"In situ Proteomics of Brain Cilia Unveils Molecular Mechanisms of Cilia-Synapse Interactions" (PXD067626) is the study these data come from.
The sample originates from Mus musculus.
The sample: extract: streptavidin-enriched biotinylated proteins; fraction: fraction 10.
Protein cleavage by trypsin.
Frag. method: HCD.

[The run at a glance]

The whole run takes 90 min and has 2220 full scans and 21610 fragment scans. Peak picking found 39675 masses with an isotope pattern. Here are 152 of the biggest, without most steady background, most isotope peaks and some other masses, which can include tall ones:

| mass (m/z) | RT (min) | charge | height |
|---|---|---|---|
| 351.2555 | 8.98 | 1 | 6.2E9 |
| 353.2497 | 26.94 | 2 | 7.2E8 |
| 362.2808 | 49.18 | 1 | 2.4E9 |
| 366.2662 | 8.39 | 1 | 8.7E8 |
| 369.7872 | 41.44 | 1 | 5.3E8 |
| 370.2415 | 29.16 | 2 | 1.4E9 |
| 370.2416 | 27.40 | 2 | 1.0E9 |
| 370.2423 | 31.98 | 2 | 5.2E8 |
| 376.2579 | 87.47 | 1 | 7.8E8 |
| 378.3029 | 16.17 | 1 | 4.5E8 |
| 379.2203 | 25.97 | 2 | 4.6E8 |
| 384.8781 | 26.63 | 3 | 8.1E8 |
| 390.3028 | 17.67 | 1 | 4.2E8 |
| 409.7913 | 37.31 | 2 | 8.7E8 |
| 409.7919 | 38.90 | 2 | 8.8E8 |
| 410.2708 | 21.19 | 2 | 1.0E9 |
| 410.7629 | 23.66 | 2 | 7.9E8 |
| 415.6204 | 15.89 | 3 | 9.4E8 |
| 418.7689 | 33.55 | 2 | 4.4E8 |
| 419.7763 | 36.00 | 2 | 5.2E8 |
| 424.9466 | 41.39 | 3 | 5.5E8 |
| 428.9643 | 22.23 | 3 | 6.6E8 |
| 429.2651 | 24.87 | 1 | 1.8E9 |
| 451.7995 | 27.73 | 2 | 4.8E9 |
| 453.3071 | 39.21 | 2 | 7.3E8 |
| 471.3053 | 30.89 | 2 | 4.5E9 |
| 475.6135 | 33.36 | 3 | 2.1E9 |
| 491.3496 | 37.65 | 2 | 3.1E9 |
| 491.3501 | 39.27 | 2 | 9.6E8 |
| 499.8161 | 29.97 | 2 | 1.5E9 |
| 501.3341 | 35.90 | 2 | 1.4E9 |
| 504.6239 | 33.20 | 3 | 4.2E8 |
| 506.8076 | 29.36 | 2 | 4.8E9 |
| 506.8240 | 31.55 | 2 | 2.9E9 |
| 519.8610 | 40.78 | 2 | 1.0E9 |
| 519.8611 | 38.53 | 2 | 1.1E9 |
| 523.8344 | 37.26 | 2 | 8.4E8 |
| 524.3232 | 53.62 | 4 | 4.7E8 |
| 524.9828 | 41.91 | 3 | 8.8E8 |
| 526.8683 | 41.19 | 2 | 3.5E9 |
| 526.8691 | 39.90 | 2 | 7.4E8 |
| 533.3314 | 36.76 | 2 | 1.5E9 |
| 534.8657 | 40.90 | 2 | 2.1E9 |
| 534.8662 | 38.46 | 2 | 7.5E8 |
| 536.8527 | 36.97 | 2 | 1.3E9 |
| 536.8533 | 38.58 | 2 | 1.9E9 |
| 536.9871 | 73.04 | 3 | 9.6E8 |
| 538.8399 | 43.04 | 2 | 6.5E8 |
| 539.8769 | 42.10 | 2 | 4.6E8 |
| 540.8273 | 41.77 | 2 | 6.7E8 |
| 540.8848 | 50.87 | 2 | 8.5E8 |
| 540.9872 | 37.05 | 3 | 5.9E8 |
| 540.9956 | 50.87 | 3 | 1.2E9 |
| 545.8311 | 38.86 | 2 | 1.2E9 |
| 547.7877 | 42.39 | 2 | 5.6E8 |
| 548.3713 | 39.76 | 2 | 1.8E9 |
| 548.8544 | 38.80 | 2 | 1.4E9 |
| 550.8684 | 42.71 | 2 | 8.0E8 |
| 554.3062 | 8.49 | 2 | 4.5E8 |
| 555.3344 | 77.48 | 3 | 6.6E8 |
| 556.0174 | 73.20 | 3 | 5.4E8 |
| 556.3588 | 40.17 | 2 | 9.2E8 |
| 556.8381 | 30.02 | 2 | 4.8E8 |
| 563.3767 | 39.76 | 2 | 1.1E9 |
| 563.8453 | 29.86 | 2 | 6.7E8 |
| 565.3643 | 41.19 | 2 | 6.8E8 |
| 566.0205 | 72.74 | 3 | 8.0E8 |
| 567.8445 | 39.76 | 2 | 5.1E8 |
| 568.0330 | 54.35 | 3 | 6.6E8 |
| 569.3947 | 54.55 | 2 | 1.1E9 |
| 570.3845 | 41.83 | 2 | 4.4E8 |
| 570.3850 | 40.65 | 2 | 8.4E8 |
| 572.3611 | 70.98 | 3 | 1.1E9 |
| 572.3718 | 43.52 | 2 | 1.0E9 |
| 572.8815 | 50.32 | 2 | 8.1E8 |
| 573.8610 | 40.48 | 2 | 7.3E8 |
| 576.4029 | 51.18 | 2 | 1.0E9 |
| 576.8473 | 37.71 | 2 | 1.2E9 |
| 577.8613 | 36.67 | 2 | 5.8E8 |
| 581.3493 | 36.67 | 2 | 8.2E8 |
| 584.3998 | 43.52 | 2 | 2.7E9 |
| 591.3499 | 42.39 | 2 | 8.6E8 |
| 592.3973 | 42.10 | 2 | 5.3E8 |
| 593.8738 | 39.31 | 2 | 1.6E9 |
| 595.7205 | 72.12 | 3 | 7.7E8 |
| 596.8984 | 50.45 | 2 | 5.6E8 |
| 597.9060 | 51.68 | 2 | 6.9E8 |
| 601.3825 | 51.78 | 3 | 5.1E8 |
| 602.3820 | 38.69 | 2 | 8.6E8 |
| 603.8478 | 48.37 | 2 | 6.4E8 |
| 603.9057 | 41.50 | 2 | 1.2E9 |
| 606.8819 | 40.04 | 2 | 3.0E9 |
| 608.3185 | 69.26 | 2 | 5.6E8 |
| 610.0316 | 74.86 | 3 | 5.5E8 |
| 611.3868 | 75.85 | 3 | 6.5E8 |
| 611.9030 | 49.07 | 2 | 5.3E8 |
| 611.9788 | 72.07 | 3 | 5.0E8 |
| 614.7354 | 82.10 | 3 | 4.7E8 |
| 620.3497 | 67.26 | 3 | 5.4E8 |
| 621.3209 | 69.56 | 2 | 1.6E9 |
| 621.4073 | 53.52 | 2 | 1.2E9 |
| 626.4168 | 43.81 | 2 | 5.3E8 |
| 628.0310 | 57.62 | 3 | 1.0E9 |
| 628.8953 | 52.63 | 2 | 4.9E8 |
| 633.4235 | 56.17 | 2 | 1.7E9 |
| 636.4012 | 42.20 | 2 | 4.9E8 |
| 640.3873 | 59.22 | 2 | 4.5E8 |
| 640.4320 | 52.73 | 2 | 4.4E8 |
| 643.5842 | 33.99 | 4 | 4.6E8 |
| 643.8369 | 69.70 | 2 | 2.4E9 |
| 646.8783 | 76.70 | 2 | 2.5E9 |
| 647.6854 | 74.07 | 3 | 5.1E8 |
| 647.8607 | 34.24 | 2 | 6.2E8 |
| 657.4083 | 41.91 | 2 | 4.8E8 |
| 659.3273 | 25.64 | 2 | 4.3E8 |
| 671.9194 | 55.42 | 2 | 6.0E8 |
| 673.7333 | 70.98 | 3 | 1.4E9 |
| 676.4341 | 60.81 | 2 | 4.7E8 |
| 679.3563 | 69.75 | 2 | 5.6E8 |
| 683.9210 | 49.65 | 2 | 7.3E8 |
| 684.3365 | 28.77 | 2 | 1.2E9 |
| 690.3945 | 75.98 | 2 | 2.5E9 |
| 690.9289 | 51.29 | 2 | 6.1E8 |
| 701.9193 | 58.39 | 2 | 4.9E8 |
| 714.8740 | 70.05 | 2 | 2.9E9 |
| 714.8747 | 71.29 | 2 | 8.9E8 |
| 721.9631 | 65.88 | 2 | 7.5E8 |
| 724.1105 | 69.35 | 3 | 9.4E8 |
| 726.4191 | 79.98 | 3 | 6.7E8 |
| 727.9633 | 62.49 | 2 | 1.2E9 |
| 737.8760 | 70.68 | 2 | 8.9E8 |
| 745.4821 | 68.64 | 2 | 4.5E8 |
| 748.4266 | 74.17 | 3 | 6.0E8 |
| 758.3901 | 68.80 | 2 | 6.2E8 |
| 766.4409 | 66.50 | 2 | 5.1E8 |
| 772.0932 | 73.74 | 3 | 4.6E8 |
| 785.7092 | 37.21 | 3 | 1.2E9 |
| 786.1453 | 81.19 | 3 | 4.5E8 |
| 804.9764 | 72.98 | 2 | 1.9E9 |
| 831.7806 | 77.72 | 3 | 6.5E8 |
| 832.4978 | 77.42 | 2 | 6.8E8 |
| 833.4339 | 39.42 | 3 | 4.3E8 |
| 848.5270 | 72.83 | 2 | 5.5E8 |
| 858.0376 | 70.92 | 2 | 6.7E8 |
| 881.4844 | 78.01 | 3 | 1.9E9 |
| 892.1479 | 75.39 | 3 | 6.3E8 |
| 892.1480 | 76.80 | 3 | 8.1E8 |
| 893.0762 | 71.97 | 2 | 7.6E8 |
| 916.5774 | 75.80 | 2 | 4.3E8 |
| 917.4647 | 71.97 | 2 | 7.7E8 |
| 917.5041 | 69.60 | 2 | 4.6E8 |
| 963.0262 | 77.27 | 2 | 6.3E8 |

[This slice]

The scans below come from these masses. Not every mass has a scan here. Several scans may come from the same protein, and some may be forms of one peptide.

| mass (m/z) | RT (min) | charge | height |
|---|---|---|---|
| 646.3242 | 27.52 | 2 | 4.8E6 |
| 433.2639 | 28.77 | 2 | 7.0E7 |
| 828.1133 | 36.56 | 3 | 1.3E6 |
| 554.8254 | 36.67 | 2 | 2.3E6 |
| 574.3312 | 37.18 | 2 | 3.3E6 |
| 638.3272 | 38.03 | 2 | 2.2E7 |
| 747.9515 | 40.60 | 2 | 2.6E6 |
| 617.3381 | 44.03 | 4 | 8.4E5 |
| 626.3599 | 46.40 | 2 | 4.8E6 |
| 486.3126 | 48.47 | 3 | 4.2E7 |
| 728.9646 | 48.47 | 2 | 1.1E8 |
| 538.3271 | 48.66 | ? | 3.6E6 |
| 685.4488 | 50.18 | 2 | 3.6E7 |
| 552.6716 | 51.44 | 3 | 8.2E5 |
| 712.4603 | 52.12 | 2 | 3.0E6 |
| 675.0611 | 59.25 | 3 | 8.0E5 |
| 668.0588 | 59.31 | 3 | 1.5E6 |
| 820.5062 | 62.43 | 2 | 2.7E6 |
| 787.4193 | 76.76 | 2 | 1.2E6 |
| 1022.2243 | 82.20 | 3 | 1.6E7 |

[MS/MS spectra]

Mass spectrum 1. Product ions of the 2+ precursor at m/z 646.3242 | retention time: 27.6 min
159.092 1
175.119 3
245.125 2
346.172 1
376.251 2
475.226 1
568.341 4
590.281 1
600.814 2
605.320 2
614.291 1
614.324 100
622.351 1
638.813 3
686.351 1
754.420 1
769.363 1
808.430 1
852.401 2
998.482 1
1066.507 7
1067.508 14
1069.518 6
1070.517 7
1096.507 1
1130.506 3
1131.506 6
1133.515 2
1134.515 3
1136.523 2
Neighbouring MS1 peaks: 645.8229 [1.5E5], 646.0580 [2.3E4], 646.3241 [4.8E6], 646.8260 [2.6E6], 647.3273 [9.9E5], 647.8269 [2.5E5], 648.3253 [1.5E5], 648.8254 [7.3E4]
Peak annotations: 175.119 y1 | 769.363 y6 | 376.251 b1 | 686.351 b3 | 245.125 y2-NH3 | 346.172 y3-NH3 | 852.401 y7-CH4SO | 622.351 b3-CH4SO | 808.430 b4-CH4SO | 614.324 precursor-CH4SO^2 | 159.092 imm. W
Best candidate: (tmtpro)-AM(ox)YWGTSR (confidence 0.80)

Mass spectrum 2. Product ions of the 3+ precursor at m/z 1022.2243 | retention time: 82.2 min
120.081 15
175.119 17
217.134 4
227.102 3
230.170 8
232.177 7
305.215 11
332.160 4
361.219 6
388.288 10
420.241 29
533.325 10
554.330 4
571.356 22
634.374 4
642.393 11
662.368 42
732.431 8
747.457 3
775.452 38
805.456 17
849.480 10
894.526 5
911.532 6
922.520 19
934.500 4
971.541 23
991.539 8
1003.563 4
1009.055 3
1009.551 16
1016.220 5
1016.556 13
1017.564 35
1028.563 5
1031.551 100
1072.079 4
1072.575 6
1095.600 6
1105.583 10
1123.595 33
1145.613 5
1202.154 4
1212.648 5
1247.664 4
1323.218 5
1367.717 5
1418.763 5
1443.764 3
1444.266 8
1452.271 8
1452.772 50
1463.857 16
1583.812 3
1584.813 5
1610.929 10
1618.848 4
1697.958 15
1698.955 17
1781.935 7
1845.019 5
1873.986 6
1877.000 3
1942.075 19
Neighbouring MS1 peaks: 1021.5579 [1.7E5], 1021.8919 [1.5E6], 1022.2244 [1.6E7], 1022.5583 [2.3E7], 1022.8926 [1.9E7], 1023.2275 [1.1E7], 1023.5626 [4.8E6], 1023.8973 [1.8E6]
Peak annotations: 175.119 y1 | 361.219 y3 | 571.356 y5 | 642.393 y6 | 805.456 y7 | 934.500 y8 | 1031.551 y9 | 1463.857 y10 | 732.431 y10^2 | 1610.929 y11 | 1697.958 y12 | 849.480 y12^2 | 1845.019 y13 | 1942.075 y14 | 971.541 y14^2 | 1028.563 y15^2 | 1072.079 y16^2 | 1145.613 y17^2 | 1202.154 y18^2 | 1323.218 y20^2 | 420.241 b1 | 533.325 b2 | 662.368 b3 | 775.452 b4 | 922.520 b5 | 1009.551 b6 | 1123.595 b7 | 1367.717 b9 | 1017.564 b12^2 | 1247.664 b16^2 | 554.330 y5-NH3 | 991.539 b6-H2O | 1105.583 b7-H2O | 1583.812 b11-H2O | 1009.055 b12-NH3^2 | 634.374 a3 | 747.457 a4 | 894.526 a5 | 1095.600 a7 | 1016.220 precursor-H2O^3 | 1016.556 precursor-NH3^3 | 227.102 int(PE) | 332.160 int(PFS) | 911.532 int(PFSFK(tmtpro)) | 120.081 imm. F | 305.215 intact tag | 1072.575 y16^2 iso1 | 1584.813 b11-H2O iso1 | 1698.955 y12 iso1
Best candidate: (tmtpro)-DLELFSNPFSFK(tmtpro)PEYAPISVR (confidence 0.99)

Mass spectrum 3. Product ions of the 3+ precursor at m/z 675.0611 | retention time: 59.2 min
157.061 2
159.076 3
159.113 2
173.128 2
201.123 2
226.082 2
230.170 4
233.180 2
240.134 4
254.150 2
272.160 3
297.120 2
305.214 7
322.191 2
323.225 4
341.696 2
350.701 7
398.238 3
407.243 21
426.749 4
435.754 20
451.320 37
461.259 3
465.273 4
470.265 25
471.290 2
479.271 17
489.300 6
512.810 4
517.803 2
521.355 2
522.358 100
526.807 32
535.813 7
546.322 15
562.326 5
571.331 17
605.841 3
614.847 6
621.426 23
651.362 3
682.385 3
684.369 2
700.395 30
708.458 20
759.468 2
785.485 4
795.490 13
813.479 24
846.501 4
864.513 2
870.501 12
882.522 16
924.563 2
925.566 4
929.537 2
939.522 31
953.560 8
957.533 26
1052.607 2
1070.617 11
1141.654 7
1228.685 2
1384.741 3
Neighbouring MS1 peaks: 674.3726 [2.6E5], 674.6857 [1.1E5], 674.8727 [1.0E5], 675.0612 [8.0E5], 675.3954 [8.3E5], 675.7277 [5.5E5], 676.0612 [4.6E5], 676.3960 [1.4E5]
Peak annotations: 451.320 y1 | 522.358 y2 | 621.426 y3 | 708.458 y4 | 795.490 y5 | 882.522 y6 | 953.560 y7 | 489.300 b2 | 546.322 b3 | 700.395 b5 | 813.479 b6 | 870.501 b7 | 957.533 b8 | 1070.617 b9 | 1141.654 b10 | 1228.685 b11 | 864.513 y6-H2O | 471.290 b2-H2O | 682.385 b5-H2O | 939.522 b8-H2O | 1052.607 b9-H2O | 1384.741 b13-H2O | 785.485 a6 | 929.537 a8 | 159.076 int(AS) | 173.128 int(SL-CO) | 201.123 int(SL) | 254.150 int(SLA-H2O) | 272.160 int(SLA) | 305.214 intact tag
Best candidate: (tmtpro)-PSGPGLGSLASSSVAK(tmtpro) (confidence 0.99)

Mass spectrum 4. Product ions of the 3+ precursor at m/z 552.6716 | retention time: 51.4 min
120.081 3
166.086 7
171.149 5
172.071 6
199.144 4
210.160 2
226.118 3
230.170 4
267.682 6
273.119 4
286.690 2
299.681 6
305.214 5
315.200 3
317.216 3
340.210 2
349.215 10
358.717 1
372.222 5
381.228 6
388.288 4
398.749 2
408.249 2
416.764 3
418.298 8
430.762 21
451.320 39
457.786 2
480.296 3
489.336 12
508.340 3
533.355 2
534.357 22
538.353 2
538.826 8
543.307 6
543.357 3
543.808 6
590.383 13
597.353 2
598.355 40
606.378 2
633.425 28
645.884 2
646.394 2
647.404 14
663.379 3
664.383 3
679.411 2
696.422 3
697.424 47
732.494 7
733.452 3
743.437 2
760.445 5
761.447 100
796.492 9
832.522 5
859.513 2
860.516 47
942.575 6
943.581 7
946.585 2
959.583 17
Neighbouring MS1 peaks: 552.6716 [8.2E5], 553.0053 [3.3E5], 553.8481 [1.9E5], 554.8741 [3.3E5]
Peak annotations: 451.320 y1 | 598.355 y2 | 299.681 y2^2 | 697.424 y3 | 349.215 y3^2 | 796.492 y4 | 398.749 y4^2 | 418.298 b1 | 489.336 b2 | 590.383 b3 | 647.404 b4 | 761.447 b5 | 860.516 b6 | 959.583 b7 | 534.357 y2-CH4SO | 267.682 y2-CH4SO^2 | 633.425 y3-CH4SO | 679.411 y3-H2O | 317.216 y3-CH4SO^2 | 732.494 y4-CH4SO | 743.437 b5-H2O | 733.452 a5 | 832.522 a6 | 171.149 int(VV-CO) | 172.071 int(GN) | 199.144 int(VV) | 273.119 int(TGN) | 305.214 intact tag
Best candidate: (tmtpro)-LATGNVVVM(ox)K(tmtpro) (confidence 0.99)

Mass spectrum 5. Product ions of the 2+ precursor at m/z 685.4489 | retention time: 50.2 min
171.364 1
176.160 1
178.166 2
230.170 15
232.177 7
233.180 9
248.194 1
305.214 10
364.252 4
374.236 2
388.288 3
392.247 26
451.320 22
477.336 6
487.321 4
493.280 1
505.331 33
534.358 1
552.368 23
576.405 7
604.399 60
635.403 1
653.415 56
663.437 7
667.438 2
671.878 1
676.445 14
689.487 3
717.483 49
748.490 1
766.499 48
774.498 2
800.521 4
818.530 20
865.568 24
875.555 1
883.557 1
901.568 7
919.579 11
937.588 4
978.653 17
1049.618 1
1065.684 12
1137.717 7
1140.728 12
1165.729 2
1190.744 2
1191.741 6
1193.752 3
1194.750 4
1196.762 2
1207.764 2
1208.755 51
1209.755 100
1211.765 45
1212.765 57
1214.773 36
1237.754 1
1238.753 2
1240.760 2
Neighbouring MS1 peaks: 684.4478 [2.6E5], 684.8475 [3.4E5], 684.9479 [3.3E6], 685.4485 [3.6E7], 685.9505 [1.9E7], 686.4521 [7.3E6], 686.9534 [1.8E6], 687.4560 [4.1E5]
Peak annotations: 451.320 y1 | 552.368 y2 | 653.415 y3 | 766.499 y4 | 865.568 y5 | 978.653 y6 | 392.247 b1 | 505.331 b2 | 604.399 b3 | 717.483 b4 | 818.530 b5 | 919.579 b6 | 534.358 y2-H2O | 635.403 y3-H2O | 748.490 y4-H2O | 487.321 b2-H2O | 800.521 b5-H2O | 901.568 b6-H2O | 364.252 a1 | 477.336 a2 | 576.405 a3 | 689.487 a4 | 676.445 precursor-H2O^2 | 305.214 intact tag
Best candidate: (tmtpro)-SLVITTK(tmtpro) (confidence 0.99)

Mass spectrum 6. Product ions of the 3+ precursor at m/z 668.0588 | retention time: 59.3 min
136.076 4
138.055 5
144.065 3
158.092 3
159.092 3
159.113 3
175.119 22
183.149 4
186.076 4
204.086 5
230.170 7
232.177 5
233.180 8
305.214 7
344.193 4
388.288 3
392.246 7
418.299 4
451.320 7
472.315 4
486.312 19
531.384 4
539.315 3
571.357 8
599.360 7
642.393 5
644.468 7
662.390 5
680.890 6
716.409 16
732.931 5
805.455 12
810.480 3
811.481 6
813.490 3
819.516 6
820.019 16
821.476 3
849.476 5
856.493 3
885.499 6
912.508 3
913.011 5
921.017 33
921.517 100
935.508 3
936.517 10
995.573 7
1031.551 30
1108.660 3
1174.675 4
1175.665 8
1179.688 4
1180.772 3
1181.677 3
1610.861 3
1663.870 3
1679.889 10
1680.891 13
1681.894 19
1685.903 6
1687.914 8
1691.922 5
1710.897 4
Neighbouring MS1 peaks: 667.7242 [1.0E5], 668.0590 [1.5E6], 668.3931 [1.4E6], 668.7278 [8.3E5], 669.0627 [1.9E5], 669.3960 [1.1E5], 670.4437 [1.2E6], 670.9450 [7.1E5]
Relative to scan 2, this peptide measures about 1062.50 Da lighter. Shared peaks include that scan's y1, y5, y6, y7 and y9. Moved by the same mass, divided by the ion's charge: that scan's b12^2 to 486.312 (b3^2 here), b16^2 to 716.409 (b7^2 here).
Peak annotations: 175.119 y1 | 571.357 y5 | 642.393 y6 | 805.455 y7 | 1031.551 y9 | 392.246 b1 | 539.315 b2 | 486.312 b3^2 | 599.360 b5^2 | 680.890 b6^2 | 716.409 b7^2 | 821.476 b9^2 | 158.092 y1-NH3 | 344.193 y3-NH3 | 136.076 imm. Y | 305.214 intact tag
Best candidate: (tmtpro)-SFK(tmtpro)PEYAPISVR (confidence 0.99)

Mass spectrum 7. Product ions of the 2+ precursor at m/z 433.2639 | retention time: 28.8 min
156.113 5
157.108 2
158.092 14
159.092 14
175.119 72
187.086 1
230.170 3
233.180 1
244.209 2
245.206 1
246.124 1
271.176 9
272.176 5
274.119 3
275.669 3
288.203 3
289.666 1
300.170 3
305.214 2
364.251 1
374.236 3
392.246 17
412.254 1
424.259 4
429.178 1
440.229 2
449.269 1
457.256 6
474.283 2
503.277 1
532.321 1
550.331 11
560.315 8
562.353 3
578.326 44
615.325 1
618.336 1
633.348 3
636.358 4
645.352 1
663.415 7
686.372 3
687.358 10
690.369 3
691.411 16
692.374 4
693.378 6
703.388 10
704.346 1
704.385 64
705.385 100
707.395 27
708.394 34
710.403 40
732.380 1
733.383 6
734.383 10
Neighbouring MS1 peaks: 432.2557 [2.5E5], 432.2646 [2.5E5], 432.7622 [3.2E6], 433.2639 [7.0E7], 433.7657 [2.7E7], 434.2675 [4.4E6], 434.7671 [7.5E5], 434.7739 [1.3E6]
Peak annotations: no assignments
Best candidate: not identified

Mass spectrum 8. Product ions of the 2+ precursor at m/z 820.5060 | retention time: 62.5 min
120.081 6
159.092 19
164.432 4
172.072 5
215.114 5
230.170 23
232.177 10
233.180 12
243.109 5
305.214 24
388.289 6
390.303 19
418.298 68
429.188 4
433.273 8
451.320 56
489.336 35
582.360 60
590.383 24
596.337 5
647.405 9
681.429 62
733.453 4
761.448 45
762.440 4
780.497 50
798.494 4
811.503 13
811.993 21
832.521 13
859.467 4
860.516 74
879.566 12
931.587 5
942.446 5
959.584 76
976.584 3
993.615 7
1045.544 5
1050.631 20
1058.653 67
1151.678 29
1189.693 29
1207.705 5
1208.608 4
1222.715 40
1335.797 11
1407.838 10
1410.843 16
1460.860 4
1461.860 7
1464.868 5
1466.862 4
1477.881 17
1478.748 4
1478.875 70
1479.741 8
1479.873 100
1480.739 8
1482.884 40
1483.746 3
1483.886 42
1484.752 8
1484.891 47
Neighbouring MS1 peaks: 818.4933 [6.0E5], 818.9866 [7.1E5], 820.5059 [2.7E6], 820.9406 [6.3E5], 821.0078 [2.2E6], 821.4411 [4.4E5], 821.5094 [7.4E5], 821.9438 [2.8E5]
Against scan 4, the neutral mass is about 16.00 Da lighter. Shared peaks include scan 4's b1, b2, b3, b4, b5, b6, b7 and y1. Moved by the same mass: that scan's y2 to 582.360, y3 to 681.429, y4 to 780.497.
Peak annotations: 451.320 y1 | 582.360 y2 | 681.429 y3 | 780.497 y4 | 879.566 y5 | 993.615 y6 | 1050.631 y7 | 1151.678 y8 | 1222.715 y9 | 418.298 b1 | 489.336 b2 | 590.383 b3 | 647.405 b4 | 761.448 b5 | 860.516 b6 | 959.584 b7 | 1058.653 b8 | 1189.693 b9 | 976.584 y6-NH3 | 390.303 a1 | 733.453 a5 | 832.521 a6 | 931.587 a7 | 811.503 precursor-H2O^2 | 811.993 precursor-NH3^2 | 172.072 int(GN) | 305.214 intact tag
Best candidate: (tmtpro)-LATGNVVVMK(tmtpro) (confidence 0.99)

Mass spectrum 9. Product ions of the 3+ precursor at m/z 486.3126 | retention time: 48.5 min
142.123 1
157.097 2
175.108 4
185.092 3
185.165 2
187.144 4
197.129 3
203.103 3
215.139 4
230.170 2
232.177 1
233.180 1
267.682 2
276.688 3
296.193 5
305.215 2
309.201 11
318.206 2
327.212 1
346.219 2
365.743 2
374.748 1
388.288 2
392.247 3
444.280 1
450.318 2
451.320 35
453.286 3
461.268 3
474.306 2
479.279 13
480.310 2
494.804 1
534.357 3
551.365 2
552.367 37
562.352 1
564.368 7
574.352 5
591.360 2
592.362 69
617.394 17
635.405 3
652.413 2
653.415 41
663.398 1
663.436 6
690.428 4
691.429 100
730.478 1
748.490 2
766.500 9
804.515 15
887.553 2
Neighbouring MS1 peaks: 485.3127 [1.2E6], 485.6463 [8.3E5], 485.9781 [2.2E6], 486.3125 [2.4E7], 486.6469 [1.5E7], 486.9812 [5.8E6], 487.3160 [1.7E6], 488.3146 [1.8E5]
Relative to scan 5, the neutral mass is about 87.03 Da heavier. Shared peaks include scan 5's b1, y1, y2, y3 and y4. Shifted by that mass: that scan's b2 to 592.362 (b3 here), b3 to 691.429 (b4 here), b4 to 804.515 (b5 here).
Peak annotations: 451.320 y1 | 552.367 y2 | 276.688 y2^2 | 653.415 y3 | 327.212 y3^2 | 766.500 y4 | 392.247 b1 | 479.279 b2 | 592.362 b3 | 691.429 b4 | 804.515 b5 | 534.357 y2-H2O | 267.682 y2-H2O^2 | 635.405 y3-H2O | 318.206 y3-H2O^2 | 748.490 y4-H2O | 374.748 y4-H2O^2 | 461.268 b2-H2O | 574.352 b3-H2O | 887.553 b6-H2O | 564.368 a3 | 663.436 a4 | 480.310 precursor-H2O^3 | 175.108 int(TT-CO) | 185.092 int(TT-H2O) | 187.144 int(IT-CO) | 197.129 int(IT-H2O) | 203.103 int(TT) | 215.139 int(IT) | 305.215 intact tag
Best candidate: (tmtpro)-SSLVITTK(tmtpro) (confidence 0.99)

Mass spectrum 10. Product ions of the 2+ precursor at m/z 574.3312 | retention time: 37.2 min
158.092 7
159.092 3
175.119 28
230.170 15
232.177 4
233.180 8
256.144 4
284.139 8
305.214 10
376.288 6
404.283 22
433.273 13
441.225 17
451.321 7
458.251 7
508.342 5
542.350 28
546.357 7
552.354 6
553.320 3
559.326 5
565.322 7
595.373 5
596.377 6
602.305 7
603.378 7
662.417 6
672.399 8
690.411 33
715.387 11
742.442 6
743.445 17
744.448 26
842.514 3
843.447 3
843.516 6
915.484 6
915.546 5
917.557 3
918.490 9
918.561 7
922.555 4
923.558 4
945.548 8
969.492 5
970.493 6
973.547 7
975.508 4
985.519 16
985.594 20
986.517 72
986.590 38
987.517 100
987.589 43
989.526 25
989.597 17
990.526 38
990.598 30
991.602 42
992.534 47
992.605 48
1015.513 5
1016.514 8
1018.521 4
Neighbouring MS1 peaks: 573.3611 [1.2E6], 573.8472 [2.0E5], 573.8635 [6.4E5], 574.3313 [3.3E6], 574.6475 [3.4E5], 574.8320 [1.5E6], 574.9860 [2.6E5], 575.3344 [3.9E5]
Peak annotations: 175.119 y1 | 458.251 y3 | 602.305 y5 | 715.387 y6 | 433.273 b1 | 546.357 b2 | 603.378 b3 | 690.411 b4 | 973.547 b6 | 158.092 y1-NH3 | 441.225 y3-NH3 | 672.399 b4-H2O | 662.417 a4 | 945.548 a6 | 565.322 precursor-H2O^2 | 159.092 imm. W | 305.214 intact tag
Best candidate: (tmtpro)-QLGSPWR (confidence 0.90)

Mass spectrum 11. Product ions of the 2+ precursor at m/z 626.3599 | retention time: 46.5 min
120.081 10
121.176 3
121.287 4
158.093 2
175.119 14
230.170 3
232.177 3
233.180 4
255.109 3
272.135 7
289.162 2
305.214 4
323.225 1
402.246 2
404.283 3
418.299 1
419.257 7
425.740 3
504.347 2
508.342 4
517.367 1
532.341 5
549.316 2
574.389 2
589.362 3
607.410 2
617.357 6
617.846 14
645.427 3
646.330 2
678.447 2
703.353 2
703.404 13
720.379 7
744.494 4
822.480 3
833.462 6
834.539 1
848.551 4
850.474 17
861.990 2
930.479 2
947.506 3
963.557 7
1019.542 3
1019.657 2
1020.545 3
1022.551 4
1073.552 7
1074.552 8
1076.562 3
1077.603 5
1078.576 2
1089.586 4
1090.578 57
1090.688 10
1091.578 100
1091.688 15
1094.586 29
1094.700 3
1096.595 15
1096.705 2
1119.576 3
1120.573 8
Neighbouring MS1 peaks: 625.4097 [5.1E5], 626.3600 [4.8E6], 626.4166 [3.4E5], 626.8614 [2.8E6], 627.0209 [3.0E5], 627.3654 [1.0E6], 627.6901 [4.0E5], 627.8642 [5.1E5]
Peak annotations: 175.119 y1 | 289.162 y2 | 402.246 y3 | 549.316 y4 | 720.379 y6 | 833.462 y7 | 419.257 b1 | 532.341 b2 | 589.362 b3 | 703.404 b4 | 850.474 b5 | 963.557 b6 | 1077.603 b7 | 158.093 y1-NH3 | 272.135 y2-NH3 | 646.330 y5-NH3 | 703.353 y6-NH3 | 504.347 a2 | 822.480 a5 | 617.357 precursor-H2O^2 | 617.846 precursor-NH3^2 | 120.081 imm. F | 305.214 intact tag
Best candidate: (tmtpro)-NLGNFINR (confidence 0.99)

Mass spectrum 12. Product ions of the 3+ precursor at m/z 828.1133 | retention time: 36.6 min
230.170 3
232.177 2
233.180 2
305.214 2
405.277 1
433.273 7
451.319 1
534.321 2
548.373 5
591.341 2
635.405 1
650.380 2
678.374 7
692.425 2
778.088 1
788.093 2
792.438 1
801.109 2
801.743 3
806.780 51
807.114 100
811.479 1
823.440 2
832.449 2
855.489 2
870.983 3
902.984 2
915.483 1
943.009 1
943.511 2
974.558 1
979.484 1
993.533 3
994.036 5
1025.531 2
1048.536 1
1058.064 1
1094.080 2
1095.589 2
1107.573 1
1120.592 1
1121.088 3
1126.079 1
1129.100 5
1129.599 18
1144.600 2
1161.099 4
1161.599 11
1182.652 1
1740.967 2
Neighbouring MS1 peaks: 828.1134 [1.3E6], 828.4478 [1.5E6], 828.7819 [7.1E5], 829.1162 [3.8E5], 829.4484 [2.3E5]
Peak annotations: 451.319 y1 | 548.373 y2 | 635.405 y3 | 692.425 y4 | 855.489 y5 | 902.984 y13^2 | 1025.531 y16^2 | 433.273 b1 | 534.321 b2 | 591.341 b3 | 678.374 b4 | 832.449 b6 | 979.484 b7 | 1740.967 y13-CH4SO | 870.983 y13-CH4SO^2 | 993.533 y16-CH4SO^2 | 915.483 b7-CH4SO | 405.277 a1 | 650.380 a4 | 806.780 precursor-CH4SO^3 | 305.214 intact tag | 807.114 precursor-CH4SO^3 iso1 | 994.036 y16-CH4SO^2 iso1
Best candidate: (tmtpro)-QTGSPGM(ox)IYSTR(me2)YGSPK(tmtpro) (confidence 0.25)

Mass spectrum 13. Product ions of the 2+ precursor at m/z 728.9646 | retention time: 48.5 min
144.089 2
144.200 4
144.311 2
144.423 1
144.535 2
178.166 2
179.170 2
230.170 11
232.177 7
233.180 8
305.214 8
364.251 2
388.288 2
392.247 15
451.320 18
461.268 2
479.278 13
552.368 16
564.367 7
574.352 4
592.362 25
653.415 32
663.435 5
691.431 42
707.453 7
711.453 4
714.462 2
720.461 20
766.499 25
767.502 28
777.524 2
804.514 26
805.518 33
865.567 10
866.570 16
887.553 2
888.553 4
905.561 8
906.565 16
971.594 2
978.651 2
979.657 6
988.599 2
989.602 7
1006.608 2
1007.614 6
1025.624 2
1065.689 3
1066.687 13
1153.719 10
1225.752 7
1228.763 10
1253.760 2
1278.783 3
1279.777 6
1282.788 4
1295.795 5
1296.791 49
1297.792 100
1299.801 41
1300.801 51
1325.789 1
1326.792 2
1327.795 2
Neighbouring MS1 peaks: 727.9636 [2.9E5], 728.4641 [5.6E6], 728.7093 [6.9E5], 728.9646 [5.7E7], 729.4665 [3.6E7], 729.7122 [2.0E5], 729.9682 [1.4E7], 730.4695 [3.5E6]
The same neutral mass as scan 9, at another charge and at about the same time. The peaks in common include that scan's b2, b3, b4, b5, y1, y2, y3 and y4.
Peak annotations: 451.320 y1 | 552.368 y2 | 653.415 y3 | 766.499 y4 | 865.567 y5 | 978.651 y6 | 1065.689 y7 | 392.247 b1 | 479.278 b2 | 592.362 b3 | 691.431 b4 | 804.514 b5 | 905.561 b6 | 1006.608 b7 | 461.268 b2-H2O | 574.352 b3-H2O | 887.553 b6-H2O | 988.599 b7-H2O | 364.251 a1 | 564.367 a3 | 663.435 a4 | 305.214 intact tag
Best candidate: (tmtpro)-SSLVITTK(tmtpro) (confidence 0.99)

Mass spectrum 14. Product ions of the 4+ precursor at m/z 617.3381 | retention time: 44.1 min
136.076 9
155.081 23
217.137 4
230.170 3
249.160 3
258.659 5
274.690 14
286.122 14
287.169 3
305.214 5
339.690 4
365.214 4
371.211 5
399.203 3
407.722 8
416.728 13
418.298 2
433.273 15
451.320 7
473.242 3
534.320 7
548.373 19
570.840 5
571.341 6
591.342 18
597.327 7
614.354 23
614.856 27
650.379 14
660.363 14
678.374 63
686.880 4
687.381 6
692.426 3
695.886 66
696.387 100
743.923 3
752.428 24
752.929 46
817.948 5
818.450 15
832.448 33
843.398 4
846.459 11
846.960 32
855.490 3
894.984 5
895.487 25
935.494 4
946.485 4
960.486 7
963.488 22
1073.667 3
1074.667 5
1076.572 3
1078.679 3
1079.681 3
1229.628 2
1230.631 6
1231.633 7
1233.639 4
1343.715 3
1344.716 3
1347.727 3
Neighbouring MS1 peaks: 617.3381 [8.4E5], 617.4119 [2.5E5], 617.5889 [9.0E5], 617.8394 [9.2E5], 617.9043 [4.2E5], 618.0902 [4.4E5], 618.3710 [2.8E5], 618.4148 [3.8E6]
Peak annotations: 451.320 y1 | 548.373 y2 | 274.690 y2^2 | 692.426 y4 | 855.490 y5 | 570.840 y7^2 | 614.354 y8^2 | 695.886 y9^2 | 752.428 y10^2 | 817.948 y11^2 | 846.459 y12^2 | 894.984 y13^2 | 433.273 b1 | 534.320 b2 | 591.342 b3 | 678.374 b4 | 832.448 b6 | 963.488 b7 | 1076.572 b8 | 686.880 y9-H2O^2 | 660.363 b4-H2O | 650.379 a4 | 935.494 a7 | 155.081 int(PG) | 286.122 int(PGM) | 399.203 int(PGMI) | 136.076 imm. Y | 305.214 intact tag | 571.341 y7^2 iso1 | 614.856 y8^2 iso1 | 687.381 y9-H2O^2 iso1 | 696.387 y9^2 iso1
Best candidate: (tmtpro)-QTGSPGMIYSTR(me2)YGSPK(tmtpro) (confidence 0.85)

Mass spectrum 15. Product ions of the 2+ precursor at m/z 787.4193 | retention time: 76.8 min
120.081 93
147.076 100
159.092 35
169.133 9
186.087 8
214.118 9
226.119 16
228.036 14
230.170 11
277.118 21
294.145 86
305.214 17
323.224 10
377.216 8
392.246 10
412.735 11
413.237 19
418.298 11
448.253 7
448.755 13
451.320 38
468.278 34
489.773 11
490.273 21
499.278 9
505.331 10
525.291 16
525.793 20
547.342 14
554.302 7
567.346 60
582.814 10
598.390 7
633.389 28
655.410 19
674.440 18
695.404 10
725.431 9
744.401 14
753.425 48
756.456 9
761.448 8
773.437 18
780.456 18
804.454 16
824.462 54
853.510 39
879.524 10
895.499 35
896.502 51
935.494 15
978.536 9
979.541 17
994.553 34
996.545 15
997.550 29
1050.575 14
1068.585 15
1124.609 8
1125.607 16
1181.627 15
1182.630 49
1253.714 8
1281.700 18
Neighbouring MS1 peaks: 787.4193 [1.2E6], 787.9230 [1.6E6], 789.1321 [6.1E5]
Peak annotations: 147.076 y1 | 294.145 y2 | 468.278 b1 | 567.346 b2 | 753.425 b3 | 824.462 b4 | 895.499 b5 | 996.545 b6 | 1124.609 b8 | 1181.627 b9 | 277.118 y2-NH3 | 978.536 b6-H2O | 725.431 a3 | 186.087 int(AGG) | 214.118 int(GGV) | 120.081 imm. F | 159.092 imm. W | 305.214 intact tag
Best candidate: (tmtpro)-YVWAATAGGVFQ (confidence 0.99)

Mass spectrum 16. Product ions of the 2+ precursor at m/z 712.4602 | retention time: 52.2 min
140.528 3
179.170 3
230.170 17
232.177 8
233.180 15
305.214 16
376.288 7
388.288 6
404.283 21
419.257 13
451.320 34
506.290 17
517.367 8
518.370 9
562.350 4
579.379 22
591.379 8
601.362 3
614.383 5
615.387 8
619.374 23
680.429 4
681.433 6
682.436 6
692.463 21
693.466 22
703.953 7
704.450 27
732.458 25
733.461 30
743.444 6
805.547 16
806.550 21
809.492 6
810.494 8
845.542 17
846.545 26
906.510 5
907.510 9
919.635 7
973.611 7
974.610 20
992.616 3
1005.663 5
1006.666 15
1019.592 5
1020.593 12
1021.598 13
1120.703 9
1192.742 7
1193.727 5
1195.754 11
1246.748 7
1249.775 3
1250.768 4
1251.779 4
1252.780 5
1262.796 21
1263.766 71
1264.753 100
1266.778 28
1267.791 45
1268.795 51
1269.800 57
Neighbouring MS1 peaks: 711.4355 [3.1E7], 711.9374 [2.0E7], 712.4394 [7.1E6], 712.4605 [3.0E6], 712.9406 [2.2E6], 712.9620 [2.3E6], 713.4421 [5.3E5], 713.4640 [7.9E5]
Peak annotations: 451.320 y1 | 579.379 y2 | 692.463 y3 | 805.547 y4 | 1005.663 y6 | 419.257 b1 | 506.290 b2 | 619.374 b3 | 732.458 b4 | 845.542 b5 | 562.350 y2-NH3 | 601.362 b3-H2O | 591.379 a3 | 703.953 precursor-NH3^2 | 305.214 intact tag
Best candidate: (tmtpro)-NSILLQK(tmtpro) (confidence 0.99)

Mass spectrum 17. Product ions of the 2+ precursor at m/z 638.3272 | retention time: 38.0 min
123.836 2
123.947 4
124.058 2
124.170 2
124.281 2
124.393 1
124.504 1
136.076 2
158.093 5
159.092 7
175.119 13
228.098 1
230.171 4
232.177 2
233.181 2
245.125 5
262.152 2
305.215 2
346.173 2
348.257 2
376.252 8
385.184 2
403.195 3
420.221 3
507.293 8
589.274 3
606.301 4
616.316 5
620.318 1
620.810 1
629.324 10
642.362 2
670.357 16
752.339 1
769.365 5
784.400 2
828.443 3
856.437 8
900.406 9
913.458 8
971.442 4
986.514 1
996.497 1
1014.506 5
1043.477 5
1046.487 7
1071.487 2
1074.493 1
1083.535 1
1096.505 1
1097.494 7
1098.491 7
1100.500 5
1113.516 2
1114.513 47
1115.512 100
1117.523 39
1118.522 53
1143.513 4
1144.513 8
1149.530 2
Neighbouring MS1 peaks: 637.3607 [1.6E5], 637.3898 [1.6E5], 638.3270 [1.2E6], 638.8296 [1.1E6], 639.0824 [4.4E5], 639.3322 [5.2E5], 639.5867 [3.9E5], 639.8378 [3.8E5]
Peak annotations: 175.119 y1 | 262.152 y2 | 420.221 y4 | 606.301 y5 | 769.365 y6 | 385.184 y6^2 | 900.406 y7 | 376.252 b1 | 507.293 b2 | 670.357 b3 | 856.437 b4 | 913.458 b5 | 1014.506 b6 | 158.093 y1-NH3 | 245.125 y2-NH3 | 346.173 y3-NH3 | 403.195 y4-NH3 | 589.274 y5-NH3 | 752.339 y6-NH3 | 996.497 b6-H2O | 1083.535 b7-H2O | 348.257 a1 | 642.362 a3 | 828.443 a4 | 986.514 a6 | 629.324 precursor-H2O^2 | 136.076 imm. Y | 159.092 imm. W | 305.215 intact tag
Best candidate: (tmtpro)-AMYWGTSR (confidence 0.99)

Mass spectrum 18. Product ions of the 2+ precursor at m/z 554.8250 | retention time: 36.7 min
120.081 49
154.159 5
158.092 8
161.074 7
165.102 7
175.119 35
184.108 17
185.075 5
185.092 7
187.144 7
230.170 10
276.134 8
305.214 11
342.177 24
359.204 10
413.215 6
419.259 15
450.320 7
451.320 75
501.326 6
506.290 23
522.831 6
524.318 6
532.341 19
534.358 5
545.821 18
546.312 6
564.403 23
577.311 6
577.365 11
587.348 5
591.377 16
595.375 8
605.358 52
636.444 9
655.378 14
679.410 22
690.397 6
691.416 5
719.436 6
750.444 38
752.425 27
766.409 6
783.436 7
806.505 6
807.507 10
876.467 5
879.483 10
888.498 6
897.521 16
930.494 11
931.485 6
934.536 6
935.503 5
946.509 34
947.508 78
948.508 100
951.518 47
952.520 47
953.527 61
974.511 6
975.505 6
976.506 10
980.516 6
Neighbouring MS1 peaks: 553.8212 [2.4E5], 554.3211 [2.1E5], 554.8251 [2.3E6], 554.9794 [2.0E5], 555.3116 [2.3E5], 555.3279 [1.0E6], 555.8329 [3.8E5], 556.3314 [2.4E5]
Peak annotations: 175.119 y1 | 359.204 y3 | 577.311 y5 | 690.397 y6 | 419.259 b1 | 532.341 b2 | 679.410 b3 | 750.444 b4 | 934.536 b6 | 158.092 y1-NH3 | 342.177 y3-NH3 | 413.215 y4-NH3 | 545.821 precursor-H2O^2 | 546.312 precursor-NH3^2 | 120.081 imm. F | 305.214 intact tag
Best candidate: (tmtpro)-NLFAPSR (confidence 0.95)

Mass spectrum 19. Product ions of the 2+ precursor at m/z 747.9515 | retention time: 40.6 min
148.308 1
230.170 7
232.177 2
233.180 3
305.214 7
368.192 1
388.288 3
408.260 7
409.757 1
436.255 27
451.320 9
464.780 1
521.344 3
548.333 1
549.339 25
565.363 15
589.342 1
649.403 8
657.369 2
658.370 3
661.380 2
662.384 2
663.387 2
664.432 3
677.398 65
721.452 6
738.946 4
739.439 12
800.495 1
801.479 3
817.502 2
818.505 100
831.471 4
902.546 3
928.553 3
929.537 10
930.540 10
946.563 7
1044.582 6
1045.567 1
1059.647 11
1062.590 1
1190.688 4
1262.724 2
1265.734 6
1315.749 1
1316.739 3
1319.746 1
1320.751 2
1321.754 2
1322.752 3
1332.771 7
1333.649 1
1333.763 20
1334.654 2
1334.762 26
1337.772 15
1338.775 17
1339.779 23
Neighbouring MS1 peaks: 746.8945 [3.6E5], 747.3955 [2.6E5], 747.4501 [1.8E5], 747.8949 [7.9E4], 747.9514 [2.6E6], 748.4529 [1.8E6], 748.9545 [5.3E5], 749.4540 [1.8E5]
Peak annotations: 451.320 y1 | 565.363 y2 | 664.432 y3 | 721.452 y4 | 818.505 y5 | 409.757 y5^2 | 946.563 y6 | 1059.647 y7 | 436.255 b1 | 549.339 b2 | 677.398 b3 | 831.471 b5 | 930.540 b6 | 1044.582 b7 | 548.333 y2-NH3 | 801.479 y5-NH3 | 929.537 y6-NH3 | 408.260 a1 | 521.344 a2 | 649.403 a3 | 902.546 a6 | 738.946 precursor-H2O^2 | 739.439 precursor-NH3^2 | 368.192 int(PGVN) | 305.214 intact tag
Best candidate: (tmtpro)-MLQPGVNK(tmtpro) (confidence 0.99)

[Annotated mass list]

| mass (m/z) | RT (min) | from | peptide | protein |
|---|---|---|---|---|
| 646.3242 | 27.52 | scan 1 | (tmtpro)-AM(ox)YWGTSR (uncertain) | Kcnab2 (or a close relative), if the peptide is right |
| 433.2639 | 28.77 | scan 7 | no label | - |
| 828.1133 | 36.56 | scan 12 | (tmtpro)-QTGSPGM(ox)IYSTR(me2)YGSPK(tmtpro) (only a guess) | Kcnab2, if the peptide is right |
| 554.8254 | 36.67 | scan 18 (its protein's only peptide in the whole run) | (tmtpro)-NLFAPSR | Lpin2 (rests on one peptide) |
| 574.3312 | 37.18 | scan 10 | (tmtpro)-QLGSPWR | Aldh2 (or a close relative) |
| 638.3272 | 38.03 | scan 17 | (tmtpro)-AMYWGTSR | Kcnab2 (or a close relative) |
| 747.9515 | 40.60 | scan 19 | (tmtpro)-MLQPGVNK(tmtpro) | Hcn1 (or a close relative) |
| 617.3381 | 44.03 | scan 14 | (tmtpro)-QTGSPGMIYSTR(me2)YGSPK(tmtpro) | Kcnab2 |
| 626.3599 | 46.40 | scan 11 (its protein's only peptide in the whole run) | (tmtpro)-NLGNFINR | Mars1 (rests on one peptide) |
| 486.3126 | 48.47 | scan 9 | (tmtpro)-SSLVITTK(tmtpro) | Kcnab2 (or a close relative) |
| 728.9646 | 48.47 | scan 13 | (tmtpro)-SSLVITTK(tmtpro) | Kcnab2 (or a close relative) |
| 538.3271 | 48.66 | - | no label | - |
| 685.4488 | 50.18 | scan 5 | (tmtpro)-SLVITTK(tmtpro) | Kcnab2 (or a close relative) |
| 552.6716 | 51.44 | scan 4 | (tmtpro)-LATGNVVVM(ox)K(tmtpro) | Aldh2 |
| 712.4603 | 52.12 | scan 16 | (tmtpro)-NSILLQK(tmtpro) | Hcn1 |
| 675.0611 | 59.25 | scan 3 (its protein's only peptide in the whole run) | (tmtpro)-PSGPGLGSLASSSVAK(tmtpro) | Amer2 (rests on one peptide) |
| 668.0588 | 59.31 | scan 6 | (tmtpro)-SFK(tmtpro)PEYAPISVR | Epm2aip1 |
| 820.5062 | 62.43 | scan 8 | (tmtpro)-LATGNVVVMK(tmtpro) | Aldh2 |
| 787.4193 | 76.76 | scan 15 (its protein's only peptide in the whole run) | (tmtpro)-YVWAATAGGVFQ | Pfn2 (rests on one peptide) |
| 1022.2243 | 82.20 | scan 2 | (tmtpro)-DLELFSNPFSFK(tmtpro)PEYAPISVR | Epm2aip1 |

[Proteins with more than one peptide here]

- Scans 2 and 6: 2 peptides of EPM2A-interacting protein 1 (Epm2aip1, Q8VEH5). These scans cover residues 485-505 of its 606 residues.
- Scans 4, 8 and 10: 2 peptides of Aldehyde dehydrogenase, mitochondrial (Aldh2, P47738). These scans cover residues 90-96 and 202-211 of its 519 residues. 1 of the peptides could also come from a close relative.
- Scans 5, 9, 13, 14 and 17: 4 peptides of Voltage-gated potassium channel subunit beta-2 (Kcnab2, P62482). These scans cover residues 17-33, 111-118 and 182-189 of its 367 residues. 3 of the peptides could also come from a close relative. Scans 1 and 12 may belong here too.
- Scans 16 and 19: 2 peptides of Potassium/sodium hyperpolarization-activated cyclic nucleotide-gated channel 1 (Hcn1, O88704). These scans cover residues 90-97 and 587-593 of its 910 residues. 1 of the peptides could also come from a close relative.